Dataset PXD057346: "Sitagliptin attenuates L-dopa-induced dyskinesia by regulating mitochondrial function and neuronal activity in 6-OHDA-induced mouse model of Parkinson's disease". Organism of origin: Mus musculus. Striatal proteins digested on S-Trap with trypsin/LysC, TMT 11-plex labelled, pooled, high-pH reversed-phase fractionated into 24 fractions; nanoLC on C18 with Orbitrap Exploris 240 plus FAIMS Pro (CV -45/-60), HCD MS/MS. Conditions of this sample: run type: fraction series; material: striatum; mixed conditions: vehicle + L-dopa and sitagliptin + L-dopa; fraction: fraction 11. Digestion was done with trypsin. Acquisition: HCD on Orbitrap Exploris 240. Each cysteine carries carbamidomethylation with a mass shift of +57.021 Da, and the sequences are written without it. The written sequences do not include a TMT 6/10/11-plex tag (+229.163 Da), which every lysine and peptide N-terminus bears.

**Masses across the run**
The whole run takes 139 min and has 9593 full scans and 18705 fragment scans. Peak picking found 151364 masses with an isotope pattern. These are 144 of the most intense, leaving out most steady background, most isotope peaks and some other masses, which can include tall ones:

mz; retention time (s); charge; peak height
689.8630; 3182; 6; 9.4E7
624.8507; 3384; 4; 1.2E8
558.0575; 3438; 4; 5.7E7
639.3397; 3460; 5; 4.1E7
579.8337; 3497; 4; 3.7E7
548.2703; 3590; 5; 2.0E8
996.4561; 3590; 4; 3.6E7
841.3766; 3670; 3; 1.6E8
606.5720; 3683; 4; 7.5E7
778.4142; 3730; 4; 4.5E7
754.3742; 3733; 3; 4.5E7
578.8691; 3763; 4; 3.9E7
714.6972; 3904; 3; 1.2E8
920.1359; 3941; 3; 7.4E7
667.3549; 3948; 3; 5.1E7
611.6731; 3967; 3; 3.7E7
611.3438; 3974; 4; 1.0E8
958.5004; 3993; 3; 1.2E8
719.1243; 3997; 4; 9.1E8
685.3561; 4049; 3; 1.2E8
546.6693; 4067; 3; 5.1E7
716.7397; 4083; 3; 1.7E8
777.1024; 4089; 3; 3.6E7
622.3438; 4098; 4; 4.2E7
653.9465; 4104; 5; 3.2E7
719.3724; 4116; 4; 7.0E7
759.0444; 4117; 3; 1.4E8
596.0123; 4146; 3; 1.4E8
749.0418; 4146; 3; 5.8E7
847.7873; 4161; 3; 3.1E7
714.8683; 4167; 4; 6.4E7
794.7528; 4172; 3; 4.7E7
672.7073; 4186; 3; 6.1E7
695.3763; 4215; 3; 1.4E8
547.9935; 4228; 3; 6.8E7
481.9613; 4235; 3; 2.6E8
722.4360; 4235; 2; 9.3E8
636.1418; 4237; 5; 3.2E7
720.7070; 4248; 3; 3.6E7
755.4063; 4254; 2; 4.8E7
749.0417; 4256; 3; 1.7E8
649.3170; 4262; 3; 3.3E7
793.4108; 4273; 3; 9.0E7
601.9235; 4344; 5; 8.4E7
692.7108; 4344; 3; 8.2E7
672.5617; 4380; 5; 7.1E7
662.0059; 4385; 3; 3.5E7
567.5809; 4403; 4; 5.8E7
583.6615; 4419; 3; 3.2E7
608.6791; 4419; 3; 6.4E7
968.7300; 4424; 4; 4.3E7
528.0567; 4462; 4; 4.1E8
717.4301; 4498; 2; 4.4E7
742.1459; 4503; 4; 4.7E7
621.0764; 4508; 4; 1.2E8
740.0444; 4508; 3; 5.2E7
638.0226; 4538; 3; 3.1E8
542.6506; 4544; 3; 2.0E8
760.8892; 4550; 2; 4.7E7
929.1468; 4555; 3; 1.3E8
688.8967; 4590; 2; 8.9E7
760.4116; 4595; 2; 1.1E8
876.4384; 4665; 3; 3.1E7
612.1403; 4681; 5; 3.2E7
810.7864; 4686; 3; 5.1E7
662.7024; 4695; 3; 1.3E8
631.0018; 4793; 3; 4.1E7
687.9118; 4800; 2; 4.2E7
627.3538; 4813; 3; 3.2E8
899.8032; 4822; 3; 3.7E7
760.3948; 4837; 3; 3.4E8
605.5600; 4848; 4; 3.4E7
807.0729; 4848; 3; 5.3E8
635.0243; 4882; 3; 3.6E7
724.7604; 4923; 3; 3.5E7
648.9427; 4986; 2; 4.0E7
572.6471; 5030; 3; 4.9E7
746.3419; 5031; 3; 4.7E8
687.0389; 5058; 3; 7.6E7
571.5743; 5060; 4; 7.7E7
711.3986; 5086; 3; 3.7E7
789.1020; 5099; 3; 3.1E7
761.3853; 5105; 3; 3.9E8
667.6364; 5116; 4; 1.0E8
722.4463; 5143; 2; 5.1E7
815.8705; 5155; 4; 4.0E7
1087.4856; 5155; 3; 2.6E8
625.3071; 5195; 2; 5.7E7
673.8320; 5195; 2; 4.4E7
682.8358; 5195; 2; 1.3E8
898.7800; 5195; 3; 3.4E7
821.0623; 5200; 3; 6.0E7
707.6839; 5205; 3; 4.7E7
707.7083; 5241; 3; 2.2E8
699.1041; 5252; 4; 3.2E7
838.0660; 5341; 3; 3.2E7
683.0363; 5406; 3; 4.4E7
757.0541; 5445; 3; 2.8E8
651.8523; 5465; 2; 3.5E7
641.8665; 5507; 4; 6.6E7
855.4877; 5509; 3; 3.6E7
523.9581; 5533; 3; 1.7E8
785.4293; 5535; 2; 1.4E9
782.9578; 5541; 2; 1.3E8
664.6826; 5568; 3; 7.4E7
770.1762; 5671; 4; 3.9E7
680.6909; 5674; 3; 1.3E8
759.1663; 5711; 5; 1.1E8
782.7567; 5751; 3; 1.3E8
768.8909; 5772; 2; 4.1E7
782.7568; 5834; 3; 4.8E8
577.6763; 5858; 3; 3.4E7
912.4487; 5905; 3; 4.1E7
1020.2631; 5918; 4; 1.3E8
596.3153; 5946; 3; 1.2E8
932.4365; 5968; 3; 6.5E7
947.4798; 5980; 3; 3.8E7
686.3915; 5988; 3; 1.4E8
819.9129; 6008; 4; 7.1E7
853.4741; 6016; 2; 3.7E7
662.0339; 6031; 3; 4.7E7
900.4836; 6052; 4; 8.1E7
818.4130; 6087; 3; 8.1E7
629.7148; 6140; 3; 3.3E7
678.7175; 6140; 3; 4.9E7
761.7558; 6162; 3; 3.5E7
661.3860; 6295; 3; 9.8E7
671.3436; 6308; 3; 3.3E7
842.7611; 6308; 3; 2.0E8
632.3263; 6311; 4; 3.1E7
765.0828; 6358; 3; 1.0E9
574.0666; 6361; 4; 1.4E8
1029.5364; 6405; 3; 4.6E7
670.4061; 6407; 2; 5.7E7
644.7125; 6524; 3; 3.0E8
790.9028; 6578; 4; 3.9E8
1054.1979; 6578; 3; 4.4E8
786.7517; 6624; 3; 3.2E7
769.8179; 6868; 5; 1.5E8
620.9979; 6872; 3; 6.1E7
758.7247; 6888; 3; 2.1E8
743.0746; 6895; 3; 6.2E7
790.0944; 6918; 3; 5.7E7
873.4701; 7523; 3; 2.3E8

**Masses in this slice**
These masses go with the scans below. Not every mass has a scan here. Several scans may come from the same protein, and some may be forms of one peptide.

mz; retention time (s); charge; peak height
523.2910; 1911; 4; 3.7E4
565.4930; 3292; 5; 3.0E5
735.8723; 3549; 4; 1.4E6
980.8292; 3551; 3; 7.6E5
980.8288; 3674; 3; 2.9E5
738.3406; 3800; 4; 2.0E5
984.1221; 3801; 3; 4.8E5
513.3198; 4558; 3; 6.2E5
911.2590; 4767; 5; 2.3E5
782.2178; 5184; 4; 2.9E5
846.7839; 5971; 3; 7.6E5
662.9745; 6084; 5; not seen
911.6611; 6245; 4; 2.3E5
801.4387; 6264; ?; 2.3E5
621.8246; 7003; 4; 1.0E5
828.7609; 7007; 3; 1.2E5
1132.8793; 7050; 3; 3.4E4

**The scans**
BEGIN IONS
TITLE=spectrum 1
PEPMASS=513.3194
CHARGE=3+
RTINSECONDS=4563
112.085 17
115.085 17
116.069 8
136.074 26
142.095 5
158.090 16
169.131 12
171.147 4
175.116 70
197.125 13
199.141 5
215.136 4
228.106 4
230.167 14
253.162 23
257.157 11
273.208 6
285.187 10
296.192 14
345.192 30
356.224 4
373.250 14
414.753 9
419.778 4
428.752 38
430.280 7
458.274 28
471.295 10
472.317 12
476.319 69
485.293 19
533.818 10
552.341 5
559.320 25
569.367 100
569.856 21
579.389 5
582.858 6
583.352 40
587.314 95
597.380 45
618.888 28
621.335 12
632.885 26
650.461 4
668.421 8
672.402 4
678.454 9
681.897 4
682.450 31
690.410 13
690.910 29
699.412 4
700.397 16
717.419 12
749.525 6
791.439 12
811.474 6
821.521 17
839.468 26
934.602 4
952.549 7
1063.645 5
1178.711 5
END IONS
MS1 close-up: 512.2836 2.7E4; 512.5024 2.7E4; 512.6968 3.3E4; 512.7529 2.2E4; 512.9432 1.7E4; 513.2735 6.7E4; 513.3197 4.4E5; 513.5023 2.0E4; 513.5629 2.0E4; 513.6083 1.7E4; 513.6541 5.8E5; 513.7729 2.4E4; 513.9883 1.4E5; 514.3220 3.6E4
Ranking:
1. DLEIRIPVVVR [firm, 99%]
Fragment annotation: [(112.085, "imm. R-NH3"), (158.090, "y1-NH3"), (169.131, "PV-CO internal"), (171.147, "VV-CO internal"), (175.116, "y1"), (197.125, "PV internal"), (199.141, "VV internal"), (230.167, "tag ion"), (257.157, "y2-NH3"), (285.187, "y5^2"), (296.192, "PVV internal"), (345.192, "b1"), (356.224, "y3-NH3"), (373.250, "y3"), (419.778, "y7^2"), (428.752, "b5^2"), (430.280, "a2"), (458.274, "b2"), (472.317, "y4"), (476.319, "y8^2"), (485.293, "b6^2"), (533.818, "b7^2"), (552.341, "y5-NH3"), (559.320, "a3"), (569.367, "y5"), (583.352, "b8^2"), (587.314, "b3"), (597.380, "y10^2"), (632.885, "b9^2"), (672.402, "a4"), (682.450, "y6"), (700.397, "b4"), (821.521, "y7-NH3"), (839.468, "b5-NH3"), (934.602, "y8-NH3"), (952.549, "b6-NH3"), (1063.645, "y9-NH3")]

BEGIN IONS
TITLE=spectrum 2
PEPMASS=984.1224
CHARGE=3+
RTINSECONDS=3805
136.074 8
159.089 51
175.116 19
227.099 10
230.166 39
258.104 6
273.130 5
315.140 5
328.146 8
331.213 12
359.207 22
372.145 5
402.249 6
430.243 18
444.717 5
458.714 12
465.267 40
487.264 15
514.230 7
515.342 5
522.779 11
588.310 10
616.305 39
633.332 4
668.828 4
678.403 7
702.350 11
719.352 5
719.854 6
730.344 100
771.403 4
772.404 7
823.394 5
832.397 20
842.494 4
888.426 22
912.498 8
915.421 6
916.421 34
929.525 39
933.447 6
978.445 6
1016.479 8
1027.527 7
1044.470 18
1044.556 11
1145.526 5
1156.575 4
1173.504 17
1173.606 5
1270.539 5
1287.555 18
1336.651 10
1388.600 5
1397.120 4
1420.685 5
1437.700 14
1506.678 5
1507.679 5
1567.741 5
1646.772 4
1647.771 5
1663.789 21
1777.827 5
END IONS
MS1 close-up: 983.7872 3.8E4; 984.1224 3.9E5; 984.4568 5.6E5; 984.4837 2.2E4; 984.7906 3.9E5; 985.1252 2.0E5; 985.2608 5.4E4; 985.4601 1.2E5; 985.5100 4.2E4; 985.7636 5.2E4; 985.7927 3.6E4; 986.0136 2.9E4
Ranking:
1. EAGENWQENPETYEDSFYKR [firm, 99%]
Fragment annotation: [(136.074, "imm. Y"), (159.089, "imm. W"), (175.116, "y1"), (227.099, "PE internal"), (230.166, "tag ion"), (258.104, "QE internal"), (315.140, "WQ internal"), (328.146, "PET internal"), (331.213, "a1"), (359.207, "b1"), (372.145, "QEN internal"), (402.249, "a2"), (430.243, "b2"), (465.267, "y5^2"), (487.264, "b3"), (515.342, "y2-NH3"), (522.779, "y6^2"), (588.310, "a4"), (616.305, "b4"), (668.828, "y8^2"), (678.403, "y3-NH3"), (702.350, "a5"), (719.352, "y9^2"), (719.854, "y9^2 M+1"), (730.344, "b5"), (823.394, "y11-H2O^2"), (832.397, "y11^2"), (842.494, "y4"), (888.426, "a6"), (912.498, "y5-NH3"), (916.421, "b6"), (929.525, "y5"), (978.445, "precursor-NH3^3"), (1016.479, "a7"), (1027.527, "y6-NH3"), (1044.470, "b7"), (1044.556, "y6"), (1156.575, "y7-NH3"), (1270.539, "b9-NH3"), (1287.555, "b9"), (1336.651, "y8"), (1437.700, "y9"), (1646.772, "y11-NH3"), (1647.771, "y11-NH3 M+1"), (1663.789, "y11"), (1777.827, "y12")]

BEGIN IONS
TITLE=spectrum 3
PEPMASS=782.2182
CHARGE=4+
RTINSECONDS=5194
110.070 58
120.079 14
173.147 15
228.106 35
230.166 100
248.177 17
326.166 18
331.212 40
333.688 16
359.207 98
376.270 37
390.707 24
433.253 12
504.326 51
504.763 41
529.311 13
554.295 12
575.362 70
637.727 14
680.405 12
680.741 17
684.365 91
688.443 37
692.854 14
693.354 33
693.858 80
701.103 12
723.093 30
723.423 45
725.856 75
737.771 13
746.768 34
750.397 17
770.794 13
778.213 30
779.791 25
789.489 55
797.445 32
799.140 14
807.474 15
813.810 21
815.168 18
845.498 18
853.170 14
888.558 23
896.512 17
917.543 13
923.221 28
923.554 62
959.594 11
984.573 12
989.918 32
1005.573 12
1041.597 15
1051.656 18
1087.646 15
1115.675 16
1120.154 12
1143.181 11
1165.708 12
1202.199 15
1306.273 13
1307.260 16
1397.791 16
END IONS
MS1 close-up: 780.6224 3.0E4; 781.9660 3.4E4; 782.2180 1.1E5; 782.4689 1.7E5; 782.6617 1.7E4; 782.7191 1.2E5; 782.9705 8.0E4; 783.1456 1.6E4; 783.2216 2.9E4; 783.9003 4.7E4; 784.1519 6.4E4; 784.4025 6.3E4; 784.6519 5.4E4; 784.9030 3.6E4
Ranking:
1. EPIDIVEGIKKEQAVTLAQK [firm, 99%]
Fragment annotation: [(230.166, "tag ion"), (326.166, "PID internal"), (331.212, "a1"), (359.207, "b1"), (376.270, "y1"), (504.326, "y2"), (575.362, "y3"), (680.405, "b12^3"), (680.741, "b12^3 M+1"), (684.365, "b4"), (688.443, "y4"), (701.103, "y13^3"), (723.093, "b13^3"), (723.423, "b13^3 M+1"), (746.768, "b14^3"), (779.791, "b15^3"), (789.489, "y5"), (797.445, "b5"), (853.170, "y17^3"), (888.558, "y6"), (896.512, "b6"), (923.221, "y19^3"), (923.554, "y19^3 M+1"), (959.594, "y7"), (1087.646, "y8"), (1115.675, "y14^2")]

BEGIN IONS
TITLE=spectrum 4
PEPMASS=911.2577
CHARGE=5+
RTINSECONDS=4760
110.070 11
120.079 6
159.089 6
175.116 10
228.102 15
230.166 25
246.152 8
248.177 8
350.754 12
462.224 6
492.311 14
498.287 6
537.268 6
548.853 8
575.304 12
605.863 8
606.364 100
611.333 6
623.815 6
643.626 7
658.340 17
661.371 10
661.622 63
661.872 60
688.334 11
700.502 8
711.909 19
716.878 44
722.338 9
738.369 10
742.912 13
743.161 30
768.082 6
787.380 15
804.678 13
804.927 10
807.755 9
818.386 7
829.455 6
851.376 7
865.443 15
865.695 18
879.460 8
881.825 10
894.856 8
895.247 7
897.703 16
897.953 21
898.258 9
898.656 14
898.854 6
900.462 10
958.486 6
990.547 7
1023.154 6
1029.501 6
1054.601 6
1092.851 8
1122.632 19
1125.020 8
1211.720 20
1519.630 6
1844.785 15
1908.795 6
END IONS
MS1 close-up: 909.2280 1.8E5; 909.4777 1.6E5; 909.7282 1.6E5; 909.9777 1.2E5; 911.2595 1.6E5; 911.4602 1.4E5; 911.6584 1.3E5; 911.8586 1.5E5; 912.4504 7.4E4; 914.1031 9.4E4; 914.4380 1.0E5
Ranking:
1. LKPGEIDPNPETKPARPDPIDMDEDELEM[+15.9949]LSEAR isolated at M+1 [good, 85%]
Fragment annotation: [(175.116, "y1"), (230.166, "tag ion"), (246.152, "y2"), (350.754, "b2^2"), (462.224, "y4"), (492.311, "b5^2"), (537.268, "PARPD internal"), (548.853, "b6^2"), (575.304, "y5"), (606.364, "b7^2"), (658.340, "y6-CH4SO"), (700.502, "b2"), (711.909, "b9^2"), (722.338, "y6"), (787.380, "y7-CH4SO"), (851.376, "y7"), (881.825, "b18^3"), (898.258, "precursor-CH4SO^5"), (900.462, "y8-CH4SO"), (1029.501, "y9-CH4SO"), (1211.720, "b7"), (1519.630, "y13-CH4SO"), (1844.785, "y16-CH4SO"), (1908.795, "y16")]

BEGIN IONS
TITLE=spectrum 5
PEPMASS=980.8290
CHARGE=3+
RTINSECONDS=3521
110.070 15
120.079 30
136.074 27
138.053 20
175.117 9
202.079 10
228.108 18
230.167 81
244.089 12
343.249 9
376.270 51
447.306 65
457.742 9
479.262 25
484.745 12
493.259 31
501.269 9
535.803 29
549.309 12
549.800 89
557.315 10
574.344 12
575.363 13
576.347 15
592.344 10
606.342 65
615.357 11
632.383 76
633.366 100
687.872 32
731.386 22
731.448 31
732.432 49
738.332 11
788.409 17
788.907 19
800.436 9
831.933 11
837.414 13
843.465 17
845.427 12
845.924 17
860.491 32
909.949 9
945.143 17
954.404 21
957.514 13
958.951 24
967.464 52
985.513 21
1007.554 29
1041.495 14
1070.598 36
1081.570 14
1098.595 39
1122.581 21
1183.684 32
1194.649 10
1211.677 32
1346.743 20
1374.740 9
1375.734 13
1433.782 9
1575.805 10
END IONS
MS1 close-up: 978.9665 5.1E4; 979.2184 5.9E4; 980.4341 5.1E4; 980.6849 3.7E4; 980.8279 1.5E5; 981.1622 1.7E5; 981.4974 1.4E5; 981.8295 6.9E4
Ranking:
1. TSRPENAIIYSNNEDFQVGQ[+0.9840]AK [good, 90%]
Fragment annotation: [(120.079, "imm. F"), (136.074, "imm. Y"), (202.079, "SN internal"), (230.167, "tag ion"), (244.089, "EN internal"), (376.270, "y1"), (447.306, "y2"), (457.742, "b6^2"), (484.745, "b7-NH3^2"), (493.259, "b7^2"), (549.800, "b8^2"), (557.315, "b3-NH3"), (574.344, "b3"), (576.347, "y3"), (606.342, "b9^2"), (615.357, "y4-H2O"), (633.366, "y4"), (687.872, "b10^2"), (731.386, "b11^2"), (732.432, "y5"), (788.409, "b12^2"), (788.907, "b12^2 M+1"), (800.436, "b5"), (843.465, "y6-NH3"), (845.427, "b13^2"), (845.924, "b13^2 M+1"), (860.491, "y6"), (909.949, "b14^2"), (957.514, "a7"), (958.951, "b15-NH3^2"), (967.464, "b15^2"), (985.513, "b7"), (1007.554, "y7"), (1070.598, "a8"), (1081.570, "b8-NH3"), (1098.595, "b8"), (1122.581, "y8"), (1183.684, "a9"), (1194.649, "b9-NH3"), (1211.677, "b9"), (1346.743, "a10"), (1374.740, "b10"), (1375.734, "b10 M+1"), (1575.805, "b12")]

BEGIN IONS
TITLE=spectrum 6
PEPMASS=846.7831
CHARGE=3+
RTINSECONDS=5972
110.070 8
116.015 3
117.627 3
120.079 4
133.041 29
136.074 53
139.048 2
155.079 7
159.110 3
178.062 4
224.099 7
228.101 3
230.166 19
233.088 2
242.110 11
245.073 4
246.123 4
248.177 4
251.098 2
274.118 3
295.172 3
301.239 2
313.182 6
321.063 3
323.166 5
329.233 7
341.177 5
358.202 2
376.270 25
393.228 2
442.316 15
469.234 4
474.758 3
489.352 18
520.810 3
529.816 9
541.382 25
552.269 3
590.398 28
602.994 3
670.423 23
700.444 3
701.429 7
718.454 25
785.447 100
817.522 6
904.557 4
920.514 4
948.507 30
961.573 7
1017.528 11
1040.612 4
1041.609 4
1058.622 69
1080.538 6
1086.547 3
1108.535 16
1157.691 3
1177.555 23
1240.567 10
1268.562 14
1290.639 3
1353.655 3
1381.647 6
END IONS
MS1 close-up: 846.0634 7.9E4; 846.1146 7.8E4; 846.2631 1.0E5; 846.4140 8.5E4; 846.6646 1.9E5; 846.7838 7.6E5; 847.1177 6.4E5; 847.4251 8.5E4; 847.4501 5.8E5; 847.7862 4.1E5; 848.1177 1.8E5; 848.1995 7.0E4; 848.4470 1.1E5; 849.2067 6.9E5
Ranking:
1. VLVEDYCCLVPGSVQTLK [firm, 99%]
Fragment annotation: [(133.041, "imm. C(cam)"), (136.074, "imm. Y"), (155.079, "PG internal"), (224.099, "PGS-H2O internal"), (230.166, "tag ion"), (242.110, "PGS internal"), (245.073, "ED internal"), (246.123, "CL-CO internal"), (274.118, "CL internal"), (301.239, "a1"), (321.063, "CC internal"), (329.233, "b1"), (341.177, "VPGS internal"), (376.270, "y1"), (442.316, "b2"), (469.234, "PGSVQ internal"), (489.352, "y2"), (520.810, "y8-H2O^2"), (529.816, "y8^2"), (541.382, "b3"), (590.398, "y3"), (670.423, "b4"), (700.444, "y4-H2O"), (701.429, "y4-NH3"), (718.454, "y4"), (785.447, "b5"), (817.522, "y5"), (904.557, "y6"), (920.514, "a6"), (948.507, "b6"), (961.573, "y7"), (1040.612, "y8-H2O"), (1041.609, "y8-H2O M+1"), (1058.622, "y8"), (1080.538, "a7"), (1108.535, "b7"), (1157.691, "y9"), (1240.567, "a8"), (1268.562, "b8"), (1353.655, "a9"), (1381.647, "b9")]

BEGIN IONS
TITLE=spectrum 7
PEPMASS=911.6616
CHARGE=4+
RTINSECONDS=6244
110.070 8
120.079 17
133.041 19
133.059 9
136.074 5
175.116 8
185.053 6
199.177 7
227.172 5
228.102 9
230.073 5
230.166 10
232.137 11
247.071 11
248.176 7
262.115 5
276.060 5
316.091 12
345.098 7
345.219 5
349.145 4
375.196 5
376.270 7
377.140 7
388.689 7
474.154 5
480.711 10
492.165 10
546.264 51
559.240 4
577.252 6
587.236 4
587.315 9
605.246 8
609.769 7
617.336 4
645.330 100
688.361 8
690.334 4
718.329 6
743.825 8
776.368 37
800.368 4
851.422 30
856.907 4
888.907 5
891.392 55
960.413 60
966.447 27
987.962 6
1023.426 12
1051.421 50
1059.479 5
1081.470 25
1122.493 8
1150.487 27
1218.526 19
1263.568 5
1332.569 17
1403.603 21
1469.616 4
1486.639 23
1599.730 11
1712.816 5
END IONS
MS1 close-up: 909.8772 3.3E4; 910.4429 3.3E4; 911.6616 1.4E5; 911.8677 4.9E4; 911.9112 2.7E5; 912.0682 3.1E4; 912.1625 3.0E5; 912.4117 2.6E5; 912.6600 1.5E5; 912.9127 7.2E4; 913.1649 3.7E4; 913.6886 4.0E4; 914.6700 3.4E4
Ranking:
1. NSDVMDCVILDDGGFLLM[+15.9949]ANHDDYTNQIGR [firm, 99%]
Fragment annotation: [(110.070, "imm. H"), (120.079, "imm. F"), (133.041, "imm. C(cam)"), (136.074, "imm. Y"), (175.116, "y1"), (199.177, "IL-CO internal"), (227.172, "IL internal"), (230.073, "DGG internal"), (230.166, "tag ion"), (232.137, "y2"), (247.071, "MD internal"), (262.115, "GGF internal"), (276.060, "DC internal"), (345.098, "DDGG internal"), (345.219, "y3"), (375.196, "GGFL internal"), (377.140, "DGGF internal"), (546.264, "b3"), (587.315, "y5"), (609.769, "y10^2"), (617.336, "a4"), (645.330, "b4"), (688.361, "y6"), (776.368, "b5"), (851.422, "y7"), (856.907, "y15-CH4SO^2"), (888.907, "y15^2"), (891.392, "b6"), (966.447, "y8"), (1023.426, "a7"), (1051.421, "b7"), (1081.470, "y9"), (1122.493, "a8"), (1150.487, "b8"), (1218.526, "y10"), (1263.568, "b9"), (1332.569, "y11"), (1403.603, "y12"), (1469.616, "b24-H2O^2"), (1486.639, "y13-CH4SO"), (1599.730, "y14-CH4SO"), (1712.816, "y15-CH4SO")]

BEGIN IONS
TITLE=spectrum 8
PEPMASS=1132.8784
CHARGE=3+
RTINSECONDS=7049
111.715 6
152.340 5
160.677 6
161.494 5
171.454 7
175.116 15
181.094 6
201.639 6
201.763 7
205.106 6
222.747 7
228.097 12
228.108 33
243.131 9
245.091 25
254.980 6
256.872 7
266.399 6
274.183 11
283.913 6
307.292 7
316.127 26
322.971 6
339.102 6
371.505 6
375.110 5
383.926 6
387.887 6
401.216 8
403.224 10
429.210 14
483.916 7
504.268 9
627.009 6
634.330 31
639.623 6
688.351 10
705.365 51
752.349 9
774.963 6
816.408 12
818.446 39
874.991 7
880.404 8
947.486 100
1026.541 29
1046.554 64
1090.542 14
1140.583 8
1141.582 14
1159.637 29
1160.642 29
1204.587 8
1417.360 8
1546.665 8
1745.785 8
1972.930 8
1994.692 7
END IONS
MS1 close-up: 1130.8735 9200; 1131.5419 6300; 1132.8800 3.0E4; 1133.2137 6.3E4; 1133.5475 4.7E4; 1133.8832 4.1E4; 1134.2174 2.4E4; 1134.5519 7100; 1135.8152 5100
Ranking:
1. AFADALEVIPMALSENSGM[+15.9949]NPIQTM[+15.9949]TEVR [tentative, 50%]
2. AFADALEVIPM[+15.9949]ALSENSGMNPIQTM[+15.9949]TEVR [tentative, 50%]
These differ only in where the modification sits.
Fragment annotation, taking the likeliest candidate: [(175.116, "y1"), (243.131, "LE internal"), (274.183, "y2"), (403.224, "y3"), (504.268, "y4"), (634.330, "b4"), (688.351, "y6-CH4SO"), (705.365, "b5"), (752.349, "y6"), (816.408, "y7-CH4SO"), (818.446, "b6"), (880.404, "y7"), (947.486, "b7"), (1026.541, "y9-CH4SO"), (1046.554, "b8"), (1090.542, "y9"), (1140.583, "y10-CH4SO"), (1159.637, "b9"), (1160.642, "b9 M+1"), (1204.587, "y10")]

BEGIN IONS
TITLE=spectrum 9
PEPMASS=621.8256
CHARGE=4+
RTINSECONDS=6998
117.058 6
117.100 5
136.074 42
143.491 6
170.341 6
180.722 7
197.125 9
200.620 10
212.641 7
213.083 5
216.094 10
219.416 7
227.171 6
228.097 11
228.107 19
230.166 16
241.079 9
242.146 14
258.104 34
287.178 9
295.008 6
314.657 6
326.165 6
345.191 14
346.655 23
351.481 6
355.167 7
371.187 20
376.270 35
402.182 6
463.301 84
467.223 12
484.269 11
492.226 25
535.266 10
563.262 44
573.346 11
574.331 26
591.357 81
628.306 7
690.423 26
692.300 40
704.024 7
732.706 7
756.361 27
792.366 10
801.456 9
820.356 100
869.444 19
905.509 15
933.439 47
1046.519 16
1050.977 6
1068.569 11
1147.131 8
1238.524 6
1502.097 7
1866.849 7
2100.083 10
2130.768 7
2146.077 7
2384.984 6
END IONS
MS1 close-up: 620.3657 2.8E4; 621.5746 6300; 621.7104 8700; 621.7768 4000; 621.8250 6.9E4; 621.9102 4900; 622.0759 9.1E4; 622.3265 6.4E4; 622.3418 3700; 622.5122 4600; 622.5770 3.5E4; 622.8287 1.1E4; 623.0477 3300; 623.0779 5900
Ranking:
1. N[+0.9840]M[+15.9949]AEQIIQEIYSQVQSK [firm, 99%]
Fragment annotation: [(136.074, "imm. Y"), (216.094, "SQ internal"), (227.171, "II internal"), (230.166, "tag ion"), (242.146, "QI internal"), (258.104, "EQ internal"), (287.178, "y3-H2O^2"), (345.191, "b1"), (371.187, "EQI internal"), (376.270, "y1"), (463.301, "y2"), (484.269, "EQII internal"), (492.226, "b2"), (535.266, "a3"), (563.262, "b3"), (573.346, "y3-H2O"), (574.331, "y3-NH3"), (591.357, "y3"), (628.306, "b4-CH4SO"), (690.423, "y4"), (692.300, "b4"), (756.361, "b5-CH4SO"), (792.366, "a5"), (801.456, "y5-NH3"), (820.356, "b5"), (869.444, "b6-CH4SO"), (905.509, "y6"), (933.439, "b6"), (1046.519, "b7"), (1068.569, "y7")]

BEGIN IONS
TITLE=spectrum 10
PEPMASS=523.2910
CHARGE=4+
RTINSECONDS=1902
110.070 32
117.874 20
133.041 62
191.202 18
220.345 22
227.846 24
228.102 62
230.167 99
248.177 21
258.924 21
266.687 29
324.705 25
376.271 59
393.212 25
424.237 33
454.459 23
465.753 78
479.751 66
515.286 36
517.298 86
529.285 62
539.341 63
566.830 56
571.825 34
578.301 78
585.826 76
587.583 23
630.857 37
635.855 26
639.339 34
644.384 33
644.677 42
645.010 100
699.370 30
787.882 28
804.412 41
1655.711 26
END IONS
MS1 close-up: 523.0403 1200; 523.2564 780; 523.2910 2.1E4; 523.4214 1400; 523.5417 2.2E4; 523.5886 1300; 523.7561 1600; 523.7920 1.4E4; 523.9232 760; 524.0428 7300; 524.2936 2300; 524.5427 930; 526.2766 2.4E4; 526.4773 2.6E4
Ranking:
1. GRICNQVLVCERK [firm, 99%]
Fragment annotation: [(133.041, "imm. C(cam)"), (230.167, "tag ion"), (266.687, "y2^2"), (376.271, "y1"), (479.751, "b6^2"), (517.298, "y6^2"), (529.285, "b7^2"), (539.341, "b3-NH3"), (566.830, "y7^2"), (585.826, "b8^2"), (630.857, "y8^2"), (644.384, "y3-NH3"), (699.370, "b4-NH3"), (804.412, "y4-NH3")]

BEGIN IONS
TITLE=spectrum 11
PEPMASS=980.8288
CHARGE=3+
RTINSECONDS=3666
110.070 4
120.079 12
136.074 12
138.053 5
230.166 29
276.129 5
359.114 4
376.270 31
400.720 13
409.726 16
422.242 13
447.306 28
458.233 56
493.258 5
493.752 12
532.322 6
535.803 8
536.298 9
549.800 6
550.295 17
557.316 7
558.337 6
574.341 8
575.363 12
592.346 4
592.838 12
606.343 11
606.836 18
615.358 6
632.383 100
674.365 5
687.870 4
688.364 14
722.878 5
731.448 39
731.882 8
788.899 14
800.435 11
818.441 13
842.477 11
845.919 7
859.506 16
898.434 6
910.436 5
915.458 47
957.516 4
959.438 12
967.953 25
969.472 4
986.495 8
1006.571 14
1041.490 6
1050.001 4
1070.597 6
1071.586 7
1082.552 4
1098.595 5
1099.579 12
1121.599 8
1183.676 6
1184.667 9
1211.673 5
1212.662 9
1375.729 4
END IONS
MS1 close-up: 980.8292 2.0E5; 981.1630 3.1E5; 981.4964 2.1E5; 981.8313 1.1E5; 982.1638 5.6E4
The same precursor as scan 5, but 2 min later. A modification may sit on another residue here, which would move the fragments between the two sites. Shared peaks include that scan's b3, b5, y1 and y2.
Ranking:
1. TSRPEN[+0.9840]AIIYSNNEDFQVGQAK [firm, 99%]
Fragment annotation: [(120.079, "imm. F"), (136.074, "imm. Y"), (230.166, "tag ion"), (276.129, "FQ internal"), (359.114, "NED internal"), (376.270, "y1"), (400.720, "b5^2"), (447.306, "y2"), (458.233, "b6^2"), (493.752, "b7^2"), (550.295, "b8^2"), (557.316, "b3-NH3"), (558.337, "y3-NH3"), (574.341, "b3"), (575.363, "y3"), (606.836, "b9^2"), (615.358, "y4-NH3"), (632.383, "y4"), (688.364, "b10^2"), (722.878, "b11-H2O^2"), (731.448, "y5"), (731.882, "b11^2"), (788.899, "b12^2"), (800.435, "b5"), (842.477, "y6-NH3"), (845.919, "b13^2"), (859.506, "y6"), (898.434, "b6-NH3"), (910.436, "b14^2"), (915.458, "b6"), (959.438, "b15-NH3^2"), (967.953, "b15^2"), (969.472, "b7-NH3"), (986.495, "b7"), (1006.571, "y7"), (1041.490, "b16^2"), (1071.586, "a8"), (1082.552, "b8-NH3"), (1099.579, "b8"), (1121.599, "y8"), (1184.667, "a9"), (1212.662, "b9"), (1375.729, "b10")]

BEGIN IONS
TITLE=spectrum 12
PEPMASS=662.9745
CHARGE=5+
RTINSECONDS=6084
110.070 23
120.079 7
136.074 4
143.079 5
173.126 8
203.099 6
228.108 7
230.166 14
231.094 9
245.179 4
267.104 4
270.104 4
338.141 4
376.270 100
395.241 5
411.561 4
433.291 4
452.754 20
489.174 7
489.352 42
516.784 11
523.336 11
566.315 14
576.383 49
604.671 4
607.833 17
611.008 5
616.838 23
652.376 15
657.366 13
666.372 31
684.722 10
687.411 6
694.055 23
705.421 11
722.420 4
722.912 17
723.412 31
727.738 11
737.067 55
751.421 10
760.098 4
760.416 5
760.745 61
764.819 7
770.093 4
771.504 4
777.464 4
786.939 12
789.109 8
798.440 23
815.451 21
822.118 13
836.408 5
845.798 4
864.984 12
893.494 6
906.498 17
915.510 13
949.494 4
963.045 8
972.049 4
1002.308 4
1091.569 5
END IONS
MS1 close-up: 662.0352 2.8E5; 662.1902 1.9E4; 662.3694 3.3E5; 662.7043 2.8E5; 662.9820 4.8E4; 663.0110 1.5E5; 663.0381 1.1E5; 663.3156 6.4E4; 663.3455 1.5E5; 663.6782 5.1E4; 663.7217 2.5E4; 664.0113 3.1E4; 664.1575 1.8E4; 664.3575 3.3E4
Ranking:
1. SKDDQVTVIGAGVTLHEALAAAESLK [firm, 99%]
Fragment annotation: [(110.070, "imm. H"), (143.079, "AA internal"), (230.166, "tag ion"), (245.179, "y2^2"), (267.104, "HE internal"), (338.141, "HEA internal"), (376.270, "y1"), (395.241, "b3^2"), (452.754, "b4^2"), (489.352, "y2"), (516.784, "b5^2"), (566.315, "b6^2"), (576.383, "y3"), (607.833, "b7-H2O^2"), (616.838, "b7^2"), (657.366, "b8-H2O^2"), (666.372, "b8^2"), (687.411, "y4-H2O"), (694.055, "b16^3"), (705.421, "y4"), (722.912, "b9^2"), (737.067, "b17^3"), (751.421, "b10^2"), (760.745, "b18^3"), (786.939, "b11^2"), (798.440, "b19^3"), (815.451, "b12^2"), (822.118, "b20^3"), (845.798, "b21^3"), (864.984, "b13^2"), (906.498, "b14-H2O^2"), (915.510, "b14^2"), (963.045, "b15-H2O^2"), (972.049, "b15^2")]

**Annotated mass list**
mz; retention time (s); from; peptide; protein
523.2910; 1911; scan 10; GRICNQVLVCERK; Sucla2
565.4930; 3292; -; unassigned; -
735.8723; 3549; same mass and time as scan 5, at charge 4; TSRPENAIIYSNNEDFQVGQ[+0.9840]AK; Tkt
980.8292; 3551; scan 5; TSRPENAIIYSNNEDFQVGQ[+0.9840]AK; Tkt
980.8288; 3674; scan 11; TSRPEN[+0.9840]AIIYSNNEDFQVGQAK; Tkt
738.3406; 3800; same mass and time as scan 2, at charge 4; EAGENWQENPETYEDSFYKR; Cacna2d1
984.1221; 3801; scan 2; EAGENWQENPETYEDSFYKR; Cacna2d1
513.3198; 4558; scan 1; DLEIRIPVVVR; Sucla2
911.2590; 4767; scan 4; LKPGEIDPNPETKPARPDPIDMDEDELEM[+15.9949]LSEAR isolated at M+1; Cdc5l
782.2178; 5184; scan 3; EPIDIVEGIKKEQAVTLAQK; Sucla2
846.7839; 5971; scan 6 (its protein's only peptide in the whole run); VLVEDYCCLVPGSVQTLK; Ints15 (rests on one peptide)
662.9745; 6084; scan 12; SKDDQVTVIGAGVTLHEALAAAESLK; Tkt
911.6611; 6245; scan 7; NSDVMDCVILDDGGFLLM[+15.9949]ANHDDYTNQIGR; Cacna2d1
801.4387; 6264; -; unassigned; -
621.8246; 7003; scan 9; N[+0.9840]M[+15.9949]AEQIIQEIYSQVQSK; Tkt
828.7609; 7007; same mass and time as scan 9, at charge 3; N[+0.9840]M[+15.9949]AEQIIQEIYSQVQSK; Tkt
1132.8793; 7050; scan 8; AFADALEVIPMALSENSGM[+15.9949]NPIQTM[+15.9949]TEVR (site uncertain); Cct5

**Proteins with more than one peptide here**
- Scans 1, 3 and 10: 3 peptides of Succinate--CoA ligase [ADP-forming] subunit beta, mitochondrial (Sucla2, Q9Z2I9). These scans cover residues 149-161, 206-225 and 397-407 of its 463 residues.
- Scans 2 and 7: 2 peptides of Voltage-dependent calcium channel subunit alpha-2/delta-1 (Cacna2d1, O08532). These scans cover residues 747-766 and 844-873 of its 1103 residues.
- Scans 5, 9, 11 and 12: 3 peptides of Transketolase (Tkt, P40142). These scans cover residues 265-281, 472-493 and 498-523 of its 623 residues.